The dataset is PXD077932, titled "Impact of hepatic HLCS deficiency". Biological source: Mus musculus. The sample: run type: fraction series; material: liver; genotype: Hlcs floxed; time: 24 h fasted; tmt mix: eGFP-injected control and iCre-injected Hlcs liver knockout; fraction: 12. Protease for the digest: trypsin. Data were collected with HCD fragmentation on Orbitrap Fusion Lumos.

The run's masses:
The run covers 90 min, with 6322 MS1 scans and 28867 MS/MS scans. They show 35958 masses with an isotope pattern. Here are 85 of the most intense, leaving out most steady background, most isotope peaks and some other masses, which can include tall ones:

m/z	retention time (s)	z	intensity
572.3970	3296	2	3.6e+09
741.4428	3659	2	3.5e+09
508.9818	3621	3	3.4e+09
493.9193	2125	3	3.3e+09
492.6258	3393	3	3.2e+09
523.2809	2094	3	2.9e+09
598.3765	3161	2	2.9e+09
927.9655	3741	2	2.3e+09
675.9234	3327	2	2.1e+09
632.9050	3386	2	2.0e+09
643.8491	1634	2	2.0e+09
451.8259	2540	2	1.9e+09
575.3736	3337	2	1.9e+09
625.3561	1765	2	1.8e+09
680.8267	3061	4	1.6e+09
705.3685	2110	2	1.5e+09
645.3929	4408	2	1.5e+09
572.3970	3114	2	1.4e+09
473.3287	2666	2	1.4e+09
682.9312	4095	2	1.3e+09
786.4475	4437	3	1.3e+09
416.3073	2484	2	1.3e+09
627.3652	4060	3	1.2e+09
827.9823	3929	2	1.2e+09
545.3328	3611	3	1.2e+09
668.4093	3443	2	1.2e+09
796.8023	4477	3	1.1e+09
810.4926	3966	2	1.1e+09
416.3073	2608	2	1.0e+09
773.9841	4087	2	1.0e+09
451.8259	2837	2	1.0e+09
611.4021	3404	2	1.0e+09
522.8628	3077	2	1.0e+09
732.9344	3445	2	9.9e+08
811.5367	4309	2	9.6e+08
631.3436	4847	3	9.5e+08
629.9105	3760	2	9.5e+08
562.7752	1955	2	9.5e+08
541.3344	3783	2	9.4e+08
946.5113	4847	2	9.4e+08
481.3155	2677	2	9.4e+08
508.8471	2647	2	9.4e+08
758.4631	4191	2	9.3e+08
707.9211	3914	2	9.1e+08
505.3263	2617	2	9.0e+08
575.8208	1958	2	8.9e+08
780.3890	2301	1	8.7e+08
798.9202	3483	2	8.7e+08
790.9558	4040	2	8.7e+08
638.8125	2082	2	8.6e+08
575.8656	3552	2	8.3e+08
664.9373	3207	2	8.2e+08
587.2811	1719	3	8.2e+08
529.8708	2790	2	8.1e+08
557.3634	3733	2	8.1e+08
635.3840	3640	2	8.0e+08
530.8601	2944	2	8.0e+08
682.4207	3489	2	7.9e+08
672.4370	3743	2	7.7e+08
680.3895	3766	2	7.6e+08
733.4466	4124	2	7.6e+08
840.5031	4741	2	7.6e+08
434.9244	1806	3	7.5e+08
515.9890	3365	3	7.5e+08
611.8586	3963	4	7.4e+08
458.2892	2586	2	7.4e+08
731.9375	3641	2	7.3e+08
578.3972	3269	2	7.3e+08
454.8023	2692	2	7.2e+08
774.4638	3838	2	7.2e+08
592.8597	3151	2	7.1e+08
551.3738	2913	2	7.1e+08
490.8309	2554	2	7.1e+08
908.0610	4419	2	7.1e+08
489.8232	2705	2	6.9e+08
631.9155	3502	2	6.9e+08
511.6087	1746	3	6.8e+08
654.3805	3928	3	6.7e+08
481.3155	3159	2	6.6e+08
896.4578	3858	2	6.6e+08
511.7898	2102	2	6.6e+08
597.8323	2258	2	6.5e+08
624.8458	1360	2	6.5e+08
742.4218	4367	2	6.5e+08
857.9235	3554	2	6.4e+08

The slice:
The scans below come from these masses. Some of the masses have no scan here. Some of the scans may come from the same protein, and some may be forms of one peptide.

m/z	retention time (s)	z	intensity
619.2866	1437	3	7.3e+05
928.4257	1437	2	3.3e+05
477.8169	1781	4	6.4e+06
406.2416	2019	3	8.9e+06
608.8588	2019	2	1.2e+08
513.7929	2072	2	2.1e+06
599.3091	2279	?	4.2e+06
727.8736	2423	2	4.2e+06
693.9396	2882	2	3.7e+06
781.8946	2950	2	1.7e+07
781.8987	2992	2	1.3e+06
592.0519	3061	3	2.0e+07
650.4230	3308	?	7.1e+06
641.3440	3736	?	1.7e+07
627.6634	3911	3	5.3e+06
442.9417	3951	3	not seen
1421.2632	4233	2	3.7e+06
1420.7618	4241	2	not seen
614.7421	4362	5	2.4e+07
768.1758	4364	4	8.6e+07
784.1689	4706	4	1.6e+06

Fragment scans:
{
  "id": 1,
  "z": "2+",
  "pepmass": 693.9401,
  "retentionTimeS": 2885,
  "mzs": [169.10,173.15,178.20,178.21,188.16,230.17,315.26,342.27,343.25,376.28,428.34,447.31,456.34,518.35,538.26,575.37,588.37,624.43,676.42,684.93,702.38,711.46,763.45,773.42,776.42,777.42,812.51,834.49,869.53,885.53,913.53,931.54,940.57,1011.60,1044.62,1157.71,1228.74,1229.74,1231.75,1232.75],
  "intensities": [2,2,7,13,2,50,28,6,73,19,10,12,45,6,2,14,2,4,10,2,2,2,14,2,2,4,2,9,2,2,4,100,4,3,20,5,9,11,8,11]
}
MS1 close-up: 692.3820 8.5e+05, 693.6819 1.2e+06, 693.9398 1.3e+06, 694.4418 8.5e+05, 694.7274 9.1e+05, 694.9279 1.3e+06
Ions assigned: y1 = 376.28, y2 = 447.31, y3 = 518.35, y4 = 575.37, y5 = 676.42, y6 = 763.45, y7 = 834.49, y8 = 931.54, y9 = 1044.62, b1 = 343.25, b2 = 456.34, b4 = 624.43, b5 = 711.46, b6 = 812.51, b7 = 869.53, b8 = 940.57, b9 = 1011.60, y8-H2O = 913.53, a1 = 315.26, a2 = 428.34, parent-H2O++ = 684.93, int PA = 169.10, tag ion = 230.17
Likeliest peptide: [+229.1629]-IIPASTGAAK[+229.1629] (99%)
Source protein: Glyceraldehyde-3-phosphate dehydrogenase (Gapdh, P16858)

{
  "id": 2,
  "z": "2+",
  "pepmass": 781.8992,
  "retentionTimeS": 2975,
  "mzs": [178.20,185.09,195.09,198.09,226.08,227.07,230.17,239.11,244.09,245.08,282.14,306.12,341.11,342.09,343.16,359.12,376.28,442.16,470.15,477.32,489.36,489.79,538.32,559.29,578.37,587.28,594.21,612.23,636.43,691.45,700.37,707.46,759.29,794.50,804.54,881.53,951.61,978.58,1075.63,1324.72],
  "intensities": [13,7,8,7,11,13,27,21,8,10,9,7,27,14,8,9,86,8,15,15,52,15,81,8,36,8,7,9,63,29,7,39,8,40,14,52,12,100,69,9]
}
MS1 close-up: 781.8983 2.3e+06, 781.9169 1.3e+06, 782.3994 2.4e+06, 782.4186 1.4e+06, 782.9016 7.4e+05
Ions assigned: y1 = 376.28, y2 = 489.36, y3 = 636.43, y4 = 707.46, y5 = 794.50, y6 = 881.53, y7 = 978.58, y7++ = 489.79, y8 = 1075.63, y8++ = 538.32, b2 = 244.09, b3 = 359.12, b2-H2O = 226.08, b2-NH3 = 227.07, b3-H2O = 341.11, b3-NH3 = 342.09, b4-H2O = 470.15, int PS = 185.09, int DE = 245.08, int PPS = 282.14, int PSSA = 343.16, int PPSSAF = 587.28, tag ion = 230.17
Likeliest peptide: QDDEPPSSAFIK[+229.1629] (99%)
Source protein: Small ribosomal subunit protein uS15m (Mrps15, Q9DC71)

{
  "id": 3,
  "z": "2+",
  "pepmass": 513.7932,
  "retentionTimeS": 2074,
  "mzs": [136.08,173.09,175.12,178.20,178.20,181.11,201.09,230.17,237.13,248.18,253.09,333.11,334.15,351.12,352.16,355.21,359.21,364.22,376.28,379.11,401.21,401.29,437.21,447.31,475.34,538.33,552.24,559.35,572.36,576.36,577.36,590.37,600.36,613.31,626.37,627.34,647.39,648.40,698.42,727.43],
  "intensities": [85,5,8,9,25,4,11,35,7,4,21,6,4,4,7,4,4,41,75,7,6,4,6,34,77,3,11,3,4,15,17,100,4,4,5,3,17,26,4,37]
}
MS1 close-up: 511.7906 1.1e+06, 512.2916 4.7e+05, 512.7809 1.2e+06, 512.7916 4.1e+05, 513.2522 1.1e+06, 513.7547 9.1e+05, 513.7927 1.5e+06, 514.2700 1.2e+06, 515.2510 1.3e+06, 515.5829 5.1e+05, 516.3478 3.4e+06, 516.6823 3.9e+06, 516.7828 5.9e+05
Ions assigned: y1 = 376.28, y2 = 475.34, y3 = 590.37, y4 = 727.43, y4++ = 364.22, b2 = 201.09, b4 = 437.21, b5 = 552.24, y3-H2O = 572.36, y4-H2O++ = 355.21, a2 = 173.09, int VH = 237.13, int HD = 253.09, int VHD = 352.16, tag ion = 230.17
Likeliest peptide: EAVHDVK[+229.1629] (65%); or EAHVDVK[+229.1629] (10%)

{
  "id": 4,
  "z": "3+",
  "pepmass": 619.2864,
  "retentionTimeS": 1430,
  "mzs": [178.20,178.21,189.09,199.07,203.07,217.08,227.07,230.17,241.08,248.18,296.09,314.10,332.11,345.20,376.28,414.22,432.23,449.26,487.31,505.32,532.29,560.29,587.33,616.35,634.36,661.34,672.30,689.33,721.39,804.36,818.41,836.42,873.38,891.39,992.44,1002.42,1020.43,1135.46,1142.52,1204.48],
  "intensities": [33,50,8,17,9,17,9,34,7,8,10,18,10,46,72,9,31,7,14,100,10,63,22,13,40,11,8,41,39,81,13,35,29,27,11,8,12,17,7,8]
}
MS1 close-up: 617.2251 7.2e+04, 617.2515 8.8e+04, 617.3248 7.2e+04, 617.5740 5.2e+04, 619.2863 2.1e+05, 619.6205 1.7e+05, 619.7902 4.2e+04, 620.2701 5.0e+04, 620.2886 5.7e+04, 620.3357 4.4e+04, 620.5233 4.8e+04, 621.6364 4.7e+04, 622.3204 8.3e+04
Ions assigned: y1 = 376.28, y2 = 505.32, y3 = 634.36, y4 = 721.39, y5 = 836.42, b1 = 345.20, b2 = 432.23, b3 = 560.29, b4 = 689.33, b5 = 804.36, b6 = 891.39, b7 = 1020.43, b8 = 1135.46, y2-H2O = 487.31, y3-H2O = 616.35, y5-H2O = 818.41, b2-H2O = 414.22, b4-NH3 = 672.30, b6-H2O = 873.38, b7-H2O = 1002.42, b9-H2O = 1204.48, a3 = 532.29, a4 = 661.34, a7 = 992.44, int SE-CO = 189.09, int SE-H2O = 199.07, int DS = 203.07, int SE = 217.08, int EDS-H2O = 314.10, int EDS = 332.11, tag ion = 230.17
Likeliest peptide: [+229.1629]-N[+0.9840]SQEDSEDSEEK[+229.1629] (99%)
Source protein: Nuclear ubiquitous casein and cyclin-dependent kinase substrate 1 (Nucks1, Q80XU3)

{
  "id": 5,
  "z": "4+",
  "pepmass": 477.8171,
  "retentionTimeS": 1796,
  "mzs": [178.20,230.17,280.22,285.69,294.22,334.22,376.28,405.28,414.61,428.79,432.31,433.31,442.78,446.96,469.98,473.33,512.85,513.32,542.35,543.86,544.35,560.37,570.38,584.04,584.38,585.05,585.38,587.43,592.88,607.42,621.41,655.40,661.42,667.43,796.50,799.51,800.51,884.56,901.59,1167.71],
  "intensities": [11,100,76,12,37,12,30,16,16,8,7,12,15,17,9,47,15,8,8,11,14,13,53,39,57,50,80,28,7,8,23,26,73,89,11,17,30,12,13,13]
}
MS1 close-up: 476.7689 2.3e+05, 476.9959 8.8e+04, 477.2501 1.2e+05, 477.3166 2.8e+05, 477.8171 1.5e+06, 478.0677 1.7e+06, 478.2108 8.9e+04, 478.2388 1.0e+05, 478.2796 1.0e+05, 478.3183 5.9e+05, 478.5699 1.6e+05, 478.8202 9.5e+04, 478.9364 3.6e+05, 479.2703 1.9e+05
Ions assigned: y1 = 376.28, y2 = 473.33, y3 = 570.38, y3++ = 285.69, y4 = 667.43, y4++ = 334.22, y5++ = 512.85, y8++ = 661.42, b1 = 587.43, b1++ = 294.22, b4 = 884.56, b4++ = 442.78, b5++ = 621.41, b5+++ = 414.61, b6+++ = 446.96, int PAEK[+229.1629] = 655.40, tag ion = 230.17
Likeliest peptide: [+229.1629]-K[+229.1629]PAEK[+229.1629]PPPK[+229.1629] (99%)
Source protein: Hepatoma-derived growth factor-related protein 2 (Hdgfl2, Q3UMU9)

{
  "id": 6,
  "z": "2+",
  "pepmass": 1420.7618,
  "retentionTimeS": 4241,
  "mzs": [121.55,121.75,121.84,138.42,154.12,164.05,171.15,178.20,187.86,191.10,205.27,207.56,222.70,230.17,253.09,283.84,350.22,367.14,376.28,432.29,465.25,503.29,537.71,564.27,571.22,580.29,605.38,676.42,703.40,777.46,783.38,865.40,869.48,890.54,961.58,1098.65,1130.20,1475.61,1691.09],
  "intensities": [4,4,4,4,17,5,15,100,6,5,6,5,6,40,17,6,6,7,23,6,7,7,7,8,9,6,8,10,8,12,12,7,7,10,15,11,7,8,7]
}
Ions assigned: y1 = 376.28, y3 = 605.38, y4 = 676.42, y5 = 777.46, y6 = 890.54, y7 = 961.58, y8 = 1098.65, b3 = 350.22, b4 = 465.25, b7 = 783.38, int HDN = 367.14, tag ion = 230.17
Likeliest peptide: VIHDNFGIVEGLM[+15.9949]TTVHAITATQK[+229.1629] (90%)
Source protein: Glyceraldehyde-3-phosphate dehydrogenase (Gapdh, P16858)

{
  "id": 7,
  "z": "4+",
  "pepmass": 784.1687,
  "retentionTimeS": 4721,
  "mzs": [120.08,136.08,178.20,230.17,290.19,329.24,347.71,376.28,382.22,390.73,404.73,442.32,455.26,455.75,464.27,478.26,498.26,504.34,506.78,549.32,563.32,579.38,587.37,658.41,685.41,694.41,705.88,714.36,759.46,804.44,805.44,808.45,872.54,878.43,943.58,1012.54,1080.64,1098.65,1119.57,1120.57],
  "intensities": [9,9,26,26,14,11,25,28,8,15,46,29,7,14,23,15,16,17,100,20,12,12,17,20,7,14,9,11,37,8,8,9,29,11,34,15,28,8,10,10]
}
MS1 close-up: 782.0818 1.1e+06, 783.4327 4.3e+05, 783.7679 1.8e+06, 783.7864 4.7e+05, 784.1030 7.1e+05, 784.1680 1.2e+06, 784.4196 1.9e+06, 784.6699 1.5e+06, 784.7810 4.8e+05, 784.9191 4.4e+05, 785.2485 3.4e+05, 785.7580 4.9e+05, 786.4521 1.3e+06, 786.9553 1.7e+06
Ions assigned: y1 = 376.28, y2 = 504.34, b1 = 329.24, b2 = 442.32, b3 = 579.38, b3++ = 290.19, b4 = 694.41, b4++ = 347.71, b5 = 808.45, b5++ = 404.73, b6++ = 478.26, b7 = 1012.54, b7++ = 506.78, b8++ = 563.32, b11++ = 705.88, y3-H3PO4 = 587.37, y4-H3PO4 = 658.41, y5-H3PO4 = 759.46, y6-H3PO4 = 872.54, y7-H3PO4 = 943.58, y8-H3PO4 = 1080.64, b7-NH3++ = 498.26, imm(F) = 120.08, tag ion = 230.17
Likeliest peptide: [+229.1629]-VIHDNFGIVEGLMTTVHAITAT[+79.9663]QK[+229.1629] (98%)
Source protein: Glyceraldehyde-3-phosphate dehydrogenase (Gapdh, P16858)

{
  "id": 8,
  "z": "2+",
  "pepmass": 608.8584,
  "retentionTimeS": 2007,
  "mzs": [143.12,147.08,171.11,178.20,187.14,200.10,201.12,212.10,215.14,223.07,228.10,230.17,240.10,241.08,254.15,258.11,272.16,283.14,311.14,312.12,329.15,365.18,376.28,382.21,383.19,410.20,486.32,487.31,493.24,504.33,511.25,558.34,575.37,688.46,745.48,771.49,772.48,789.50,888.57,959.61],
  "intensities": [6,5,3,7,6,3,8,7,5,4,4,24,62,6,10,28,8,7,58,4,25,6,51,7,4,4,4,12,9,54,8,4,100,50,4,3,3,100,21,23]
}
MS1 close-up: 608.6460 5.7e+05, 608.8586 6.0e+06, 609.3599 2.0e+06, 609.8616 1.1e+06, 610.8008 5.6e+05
Ions assigned: y1 = 376.28, y2 = 504.33, y3 = 575.37, y4 = 688.46, y5 = 789.50, y6 = 888.57, y7 = 959.61, b2 = 258.11, b3 = 329.15, y2-H2O = 486.32, y2-NH3 = 487.31, y3-NH3 = 558.34, y5-H2O = 771.49, y5-NH3 = 772.48, b2-H2O = 240.10, b2-NH3 = 241.08, b3-H2O = 311.14, b3-NH3 = 312.12, b4-H2O = 410.20, b5-H2O = 511.25, int AV-CO = 143.12, int AV = 171.11, int TL-CO = 187.14, int QA = 200.10, int VT = 201.12, int TL = 215.14, int AVT-H2O = 254.15, int AVT = 272.16, tag ion = 230.17
Likeliest peptide: EQAVTLAQK[+229.1629] (99%)
Source protein: Succinate--CoA ligase [ADP-forming] subunit beta, mitochondrial (Sucla2, Q9Z2I9)

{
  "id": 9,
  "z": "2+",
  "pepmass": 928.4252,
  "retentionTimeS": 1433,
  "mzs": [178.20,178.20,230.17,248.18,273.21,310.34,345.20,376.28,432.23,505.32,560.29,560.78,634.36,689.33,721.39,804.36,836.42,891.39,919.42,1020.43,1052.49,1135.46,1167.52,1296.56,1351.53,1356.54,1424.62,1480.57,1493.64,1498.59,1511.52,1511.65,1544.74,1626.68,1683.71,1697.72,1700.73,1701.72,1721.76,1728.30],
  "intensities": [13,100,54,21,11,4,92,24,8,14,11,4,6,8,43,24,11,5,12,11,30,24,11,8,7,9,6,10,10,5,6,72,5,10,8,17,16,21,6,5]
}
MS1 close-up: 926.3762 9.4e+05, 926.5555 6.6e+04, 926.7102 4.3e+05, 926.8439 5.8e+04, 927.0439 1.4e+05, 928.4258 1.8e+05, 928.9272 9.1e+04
Same neutral mass as scan 4, in a different charge state and at about the same time. Shared peaks include scan 4's b6, b7, b8, y1, y2, y3, y4 and y5.
Ions assigned: y1 = 376.28, y2 = 505.32, y3 = 634.36, y4 = 721.39, y5 = 836.42, y7 = 1052.49, y8 = 1167.52, y9 = 1296.56, y10 = 1424.62, y11 = 1511.65, b1 = 345.20, b2 = 432.23, b3 = 560.29, b4 = 689.33, b5 = 804.36, b6 = 891.39, b7 = 1020.43, b8 = 1135.46, b10 = 1351.53, b11 = 1480.57, y11-H2O = 1493.64, parent-H2O++ = 919.42, tag ion = 230.17
Likeliest peptide: [+229.1629]-N[+0.9840]SQEDSEDSEEK[+229.1629] (99%)
Source protein: Nuclear ubiquitous casein and cyclin-dependent kinase substrate 1 (Nucks1, Q80XU3)

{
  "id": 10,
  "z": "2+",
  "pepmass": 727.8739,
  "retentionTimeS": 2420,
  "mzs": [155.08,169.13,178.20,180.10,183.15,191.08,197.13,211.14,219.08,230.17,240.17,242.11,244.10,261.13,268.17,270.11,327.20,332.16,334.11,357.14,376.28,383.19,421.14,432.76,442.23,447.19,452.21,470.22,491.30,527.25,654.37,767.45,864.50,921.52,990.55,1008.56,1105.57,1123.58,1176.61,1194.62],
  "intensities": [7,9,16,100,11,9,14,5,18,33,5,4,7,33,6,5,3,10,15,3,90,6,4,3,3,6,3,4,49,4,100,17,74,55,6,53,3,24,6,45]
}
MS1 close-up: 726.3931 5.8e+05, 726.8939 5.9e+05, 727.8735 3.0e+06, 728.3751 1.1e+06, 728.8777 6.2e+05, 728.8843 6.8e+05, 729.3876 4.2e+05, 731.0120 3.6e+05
Ions assigned: y1 = 376.28, y2 = 491.30, y3 = 654.37, y4 = 767.45, y5 = 864.50, y5++ = 432.76, y6 = 921.52, y7 = 1008.56, y8 = 1123.58, y9 = 1194.62, b2 = 261.13, b3 = 332.16, b4 = 447.19, y7-H2O = 990.55, y8-H2O = 1105.57, y9-H2O = 1176.61, b2-CH4SO = 197.13, b3-CH4SO = 268.17, b4-CH4SO = 383.19, b5-CH4SO = 470.22, b6-CH4SO = 527.25, int GP = 155.08, int PI-CO = 183.15, int M[+15.9949]A-CO = 191.08, int PI = 211.14, int M[+15.9949]A = 219.08, int SGP = 242.11, int M[+15.9949]AD = 334.11, int DSGP = 357.14, int M[+15.9949]ADS = 421.14, tag ion = 230.17
Likeliest peptide: IM[+15.9949]ADSGPIYDK[+229.1629] (99%)
Source protein: Thrombospondin-1 (Thbs1, P35441)

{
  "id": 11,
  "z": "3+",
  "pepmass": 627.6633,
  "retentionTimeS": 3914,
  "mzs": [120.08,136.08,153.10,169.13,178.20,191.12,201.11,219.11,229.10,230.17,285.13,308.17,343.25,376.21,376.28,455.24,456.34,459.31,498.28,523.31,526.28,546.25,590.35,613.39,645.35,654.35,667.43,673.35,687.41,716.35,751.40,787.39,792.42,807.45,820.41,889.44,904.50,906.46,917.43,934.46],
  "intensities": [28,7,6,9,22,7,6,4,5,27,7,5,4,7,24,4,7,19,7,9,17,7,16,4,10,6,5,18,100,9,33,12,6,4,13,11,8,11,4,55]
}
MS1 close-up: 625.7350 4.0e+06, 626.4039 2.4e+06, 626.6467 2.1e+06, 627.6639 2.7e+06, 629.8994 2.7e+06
Ions assigned: y1 = 376.28, y2 = 523.31, y3 = 654.35, y4 = 751.40, y4++ = 376.21, b2 = 219.11, b5 = 526.28, b6 = 673.35, b7 = 820.41, b8 = 934.46, y2-CH4SO = 459.31, y3-CH4SO = 590.35, y4-CH4SO = 687.41, b8-NH3 = 917.43, a2 = 191.12, a5 = 498.28, a6 = 645.35, a7 = 792.42, a8 = 906.46, int PM-CO = 201.11, int PM = 229.10, int HF = 285.13, int GLH = 308.17, int GLHF = 455.24, int HFFN = 546.25, imm(F) = 120.08, tag ion = 230.17
Likeliest peptide: FAGLHFFNPVPMM[+15.9949]K[+229.1629] (95%)
Source protein: Hydroxyacyl-coenzyme A dehydrogenase, mitochondrial (Hadh, Q61425)

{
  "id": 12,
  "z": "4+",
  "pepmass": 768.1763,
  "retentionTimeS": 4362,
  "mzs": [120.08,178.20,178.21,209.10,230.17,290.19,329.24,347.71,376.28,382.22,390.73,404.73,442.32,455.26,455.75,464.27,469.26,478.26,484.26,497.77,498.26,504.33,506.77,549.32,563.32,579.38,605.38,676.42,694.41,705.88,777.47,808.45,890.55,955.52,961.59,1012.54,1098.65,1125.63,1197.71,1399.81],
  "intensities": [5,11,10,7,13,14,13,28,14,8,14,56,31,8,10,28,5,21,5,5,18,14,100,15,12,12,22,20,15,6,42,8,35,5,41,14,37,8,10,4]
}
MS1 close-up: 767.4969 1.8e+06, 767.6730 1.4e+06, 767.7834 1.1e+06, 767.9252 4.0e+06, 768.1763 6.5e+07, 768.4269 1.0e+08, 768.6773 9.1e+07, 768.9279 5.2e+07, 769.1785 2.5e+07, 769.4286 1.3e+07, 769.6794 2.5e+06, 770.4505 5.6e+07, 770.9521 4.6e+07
Against scan 6, this peptide measures about 229.17 Da heavier. The peaks in common include scan 6's y1, y3, y4, y5, y6, y7 and y8. Moved by the same mass: that scan's b3 to 579.38, b4 to 694.41, b7 to 1012.54.
Ions assigned: y1 = 376.28, y2 = 504.33, y3 = 605.38, y4 = 676.42, y5 = 777.47, y6 = 890.55, y7 = 961.59, y8 = 1098.65, y9 = 1197.71, y11 = 1399.81, b1 = 329.24, b2 = 442.32, b3 = 579.38, b3++ = 290.19, b4 = 694.41, b4++ = 347.71, b5 = 808.45, b5++ = 404.73, b6 = 955.52, b6++ = 478.26, b7 = 1012.54, b7++ = 506.77, b8 = 1125.63, b8++ = 563.32, b11++ = 705.88, b6-H2O++ = 469.26, b7-H2O++ = 497.77, b7-NH3++ = 498.26, int HA = 209.10, imm(F) = 120.08, tag ion = 230.17
Likeliest peptide: [+229.1629]-VIHDNFGIVEGLM[+15.9949]TTVHAITATQK[+229.1629] (99%)
Source protein: Glyceraldehyde-3-phosphate dehydrogenase (Gapdh, P16858)

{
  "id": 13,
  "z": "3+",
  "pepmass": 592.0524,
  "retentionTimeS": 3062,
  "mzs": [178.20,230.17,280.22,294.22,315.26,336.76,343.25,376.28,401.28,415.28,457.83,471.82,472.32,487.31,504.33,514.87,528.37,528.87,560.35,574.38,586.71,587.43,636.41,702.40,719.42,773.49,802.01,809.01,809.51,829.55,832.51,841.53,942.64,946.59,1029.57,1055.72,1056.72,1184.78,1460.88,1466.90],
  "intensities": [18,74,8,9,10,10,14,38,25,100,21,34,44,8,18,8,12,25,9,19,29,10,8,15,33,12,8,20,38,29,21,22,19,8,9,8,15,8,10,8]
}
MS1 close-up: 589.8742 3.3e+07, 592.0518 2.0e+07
Ions assigned: y1 = 376.28, y2 = 504.33, y4 = 719.42, y5 = 832.51, b1 = 587.43, b1++ = 294.22, b3 = 829.55, b3++ = 415.28, b4 = 942.64, b4++ = 471.82, b5 = 1055.72, b5++ = 528.37, y2-NH3 = 487.31, y4-NH3 = 702.40, tag ion = 230.17
Likeliest peptide: [+229.1629]-K[+229.1629]LEIIQSQK[+229.1629] (99%)
Source protein: Tyrosine-protein phosphatase non-receptor type 6 (Ptpn6, P29351)

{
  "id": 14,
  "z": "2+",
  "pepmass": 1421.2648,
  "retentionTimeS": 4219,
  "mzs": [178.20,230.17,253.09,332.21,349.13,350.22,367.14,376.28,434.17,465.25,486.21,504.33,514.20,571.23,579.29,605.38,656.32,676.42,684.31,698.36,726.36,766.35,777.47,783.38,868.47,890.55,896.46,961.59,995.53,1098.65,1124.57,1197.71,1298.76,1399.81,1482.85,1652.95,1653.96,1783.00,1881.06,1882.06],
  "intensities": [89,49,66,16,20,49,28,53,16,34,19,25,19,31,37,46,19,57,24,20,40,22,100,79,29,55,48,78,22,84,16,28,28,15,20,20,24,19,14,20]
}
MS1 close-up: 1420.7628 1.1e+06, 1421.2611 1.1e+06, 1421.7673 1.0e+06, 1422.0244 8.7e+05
Compared with scan 6, the neutral mass is about 1.01 Da heavier. Shared peaks include that scan's y1, y3, y4, y5, y6, y7 and y8.
Ions assigned: y1 = 376.28, y2 = 504.33, y3 = 605.38, y4 = 676.42, y5 = 777.47, y6 = 890.55, y7 = 961.59, y8 = 1098.65, y9 = 1197.71, y10 = 1298.76, y11 = 1399.81, int DNFG = 434.17, tag ion = 230.17
Likeliest peptide: [+229.1629]-HDNFGIVEGLMTTVHAITATQK[+229.1629] (99%)
Source protein: Glyceraldehyde-3-phosphate dehydrogenase (Gapdh, P16858)

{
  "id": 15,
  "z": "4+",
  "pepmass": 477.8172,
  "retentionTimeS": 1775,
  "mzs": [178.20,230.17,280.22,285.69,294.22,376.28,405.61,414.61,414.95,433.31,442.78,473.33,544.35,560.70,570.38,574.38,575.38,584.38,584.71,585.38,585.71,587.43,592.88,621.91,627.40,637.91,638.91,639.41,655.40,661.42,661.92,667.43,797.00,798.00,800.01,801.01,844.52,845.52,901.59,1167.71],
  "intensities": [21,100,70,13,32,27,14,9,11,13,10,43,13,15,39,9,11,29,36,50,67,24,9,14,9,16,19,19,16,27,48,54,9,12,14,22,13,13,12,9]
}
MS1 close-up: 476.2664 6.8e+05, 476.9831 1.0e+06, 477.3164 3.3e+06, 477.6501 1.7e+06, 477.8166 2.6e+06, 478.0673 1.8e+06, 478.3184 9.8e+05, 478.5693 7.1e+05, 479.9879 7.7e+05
Same precursor as scan 5 and at about the same time. Recurring here: scan 5's b4++, b5+++, y1, y2, y3, y3++, y4 and y8++.
Ions assigned: y1 = 376.28, y2 = 473.33, y3 = 570.38, y3++ = 285.69, y4 = 667.43, y8++ = 661.42, b1 = 587.43, b1++ = 294.22, b4++ = 442.78, b5+++ = 414.61, int PAEK[+229.1629] = 655.40, tag ion = 230.17, b5+++ M+1 = 414.95
Likeliest peptide: [+229.1629]-K[+229.1629]PAEK[+229.1629]PPPK[+229.1629] (99%)
Source protein: Hepatoma-derived growth factor-related protein 2 (Hdgfl2, Q3UMU9)

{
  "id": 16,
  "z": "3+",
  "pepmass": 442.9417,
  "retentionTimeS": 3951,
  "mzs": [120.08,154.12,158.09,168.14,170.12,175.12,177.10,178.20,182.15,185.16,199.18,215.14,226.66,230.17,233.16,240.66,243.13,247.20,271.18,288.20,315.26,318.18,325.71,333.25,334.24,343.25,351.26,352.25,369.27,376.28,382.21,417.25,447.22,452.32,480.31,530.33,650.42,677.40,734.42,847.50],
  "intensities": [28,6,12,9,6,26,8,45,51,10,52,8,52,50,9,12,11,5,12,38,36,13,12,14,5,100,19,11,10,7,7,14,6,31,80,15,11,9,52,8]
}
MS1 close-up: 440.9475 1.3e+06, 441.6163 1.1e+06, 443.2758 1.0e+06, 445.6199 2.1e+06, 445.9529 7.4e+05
Ions assigned: y1 = 175.12, y2 = 288.20, y3 = 417.25, y4 = 530.33, y5 = 677.40, y6 = 734.42, y7 = 847.50, b1 = 343.25, b2 = 480.31, b2++ = 240.66, b4 = 650.42, b4++ = 325.71, y1-NH3 = 158.09, y2-NH3 = 271.18, a1 = 315.26, a2 = 452.32, int IE-CO = 215.14, int IE = 243.13, int LGF = 318.18, int GFIE = 447.22, imm(F) = 120.08, tag ion = 230.17
Likeliest peptide: [+229.1629]-LHLGFIEIR (99%)
Source protein: Putative RNA-binding protein Luc7-like 2 (Luc7l2, Q7TNC4)

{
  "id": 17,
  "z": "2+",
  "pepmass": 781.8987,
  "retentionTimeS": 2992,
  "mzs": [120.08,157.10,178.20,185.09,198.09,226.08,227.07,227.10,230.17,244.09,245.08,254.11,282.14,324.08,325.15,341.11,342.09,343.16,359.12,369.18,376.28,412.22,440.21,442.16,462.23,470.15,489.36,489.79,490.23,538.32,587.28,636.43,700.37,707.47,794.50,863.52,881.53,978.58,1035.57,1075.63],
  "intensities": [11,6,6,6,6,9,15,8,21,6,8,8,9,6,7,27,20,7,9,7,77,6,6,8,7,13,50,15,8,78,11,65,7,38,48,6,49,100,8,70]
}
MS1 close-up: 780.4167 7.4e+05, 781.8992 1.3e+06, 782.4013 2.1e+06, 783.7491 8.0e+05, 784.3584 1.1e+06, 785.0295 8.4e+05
The same precursor as scan 2 and at about the same time. Recurring here: scan 2's y3, y4, y5, y6, y7, y7++, y8 and y8++.
Ions assigned: y1 = 376.28, y2 = 489.36, y3 = 636.43, y4 = 707.47, y5 = 794.50, y6 = 881.53, y7 = 978.58, y7++ = 489.79, y8 = 1075.63, y8++ = 538.32, b2 = 244.09, b3 = 359.12, y6-H2O = 863.52, b2-H2O = 226.08, b2-NH3 = 227.07, b3-H2O = 341.11, b3-NH3 = 342.09, b4-H2O = 470.15, int PS-CO = 157.10, int PS = 185.09, int EP = 227.10, int DE = 245.08, int PPS = 282.14, int PSSA = 343.16, int PPSS = 369.18, int PPSSA = 440.21, int PSSAF = 490.23, int PPSSAF = 587.28, imm(F) = 120.08, tag ion = 230.17
Likeliest peptide: QDDEPPSSAFIK[+229.1629] (99%)
Source protein: Small ribosomal subunit protein uS15m (Mrps15, Q9DC71)

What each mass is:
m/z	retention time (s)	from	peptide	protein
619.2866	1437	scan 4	[+229.1629]-N[+0.9840]SQEDSEDSEEK[+229.1629]	Nucks1
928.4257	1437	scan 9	[+229.1629]-N[+0.9840]SQEDSEDSEEK[+229.1629]	Nucks1
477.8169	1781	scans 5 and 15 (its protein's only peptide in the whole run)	[+229.1629]-K[+229.1629]PAEK[+229.1629]PPPK[+229.1629]	Hdgfl2 (rests on one peptide)
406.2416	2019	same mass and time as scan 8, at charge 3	EQAVTLAQK[+229.1629]	Sucla2
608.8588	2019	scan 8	EQAVTLAQK[+229.1629]	Sucla2
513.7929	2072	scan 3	EAVHDVK[+229.1629] (uncertain)	-
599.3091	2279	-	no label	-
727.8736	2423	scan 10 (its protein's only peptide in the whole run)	IM[+15.9949]ADSGPIYDK[+229.1629]	Thbs1 (rests on one peptide)
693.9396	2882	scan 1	[+229.1629]-IIPASTGAAK[+229.1629]	Gapdh
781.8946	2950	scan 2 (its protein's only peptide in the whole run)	QDDEPPSSAFIK[+229.1629]	Mrps15 (rests on one peptide)
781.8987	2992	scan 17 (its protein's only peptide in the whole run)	QDDEPPSSAFIK[+229.1629]	Mrps15 (rests on one peptide)
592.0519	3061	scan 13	[+229.1629]-K[+229.1629]LEIIQSQK[+229.1629]	Ptpn6
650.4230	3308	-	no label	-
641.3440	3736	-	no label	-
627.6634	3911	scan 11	FAGLHFFNPVPMM[+15.9949]K[+229.1629]	Hadh
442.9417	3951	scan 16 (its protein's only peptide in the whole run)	[+229.1629]-LHLGFIEIR	Luc7l2 (rests on one peptide)
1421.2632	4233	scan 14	[+229.1629]-HDNFGIVEGLMTTVHAITATQK[+229.1629]	Gapdh
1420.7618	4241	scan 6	VIHDNFGIVEGLM[+15.9949]TTVHAITATQK[+229.1629]	Gapdh
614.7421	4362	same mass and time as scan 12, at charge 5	[+229.1629]-VIHDNFGIVEGLM[+15.9949]TTVHAITATQK[+229.1629]	Gapdh
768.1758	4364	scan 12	[+229.1629]-VIHDNFGIVEGLM[+15.9949]TTVHAITATQK[+229.1629]	Gapdh
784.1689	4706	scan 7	[+229.1629]-VIHDNFGIVEGLMTTVHAITAT[+79.9663]QK[+229.1629]	Gapdh

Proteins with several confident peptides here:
- Scans 1, 6, 7, 12 and 14: 3 peptides of Glyceraldehyde-3-phosphate dehydrogenase (Gapdh, P16858). These scans cover residues 161-184 and 204-213 of its 333 residues.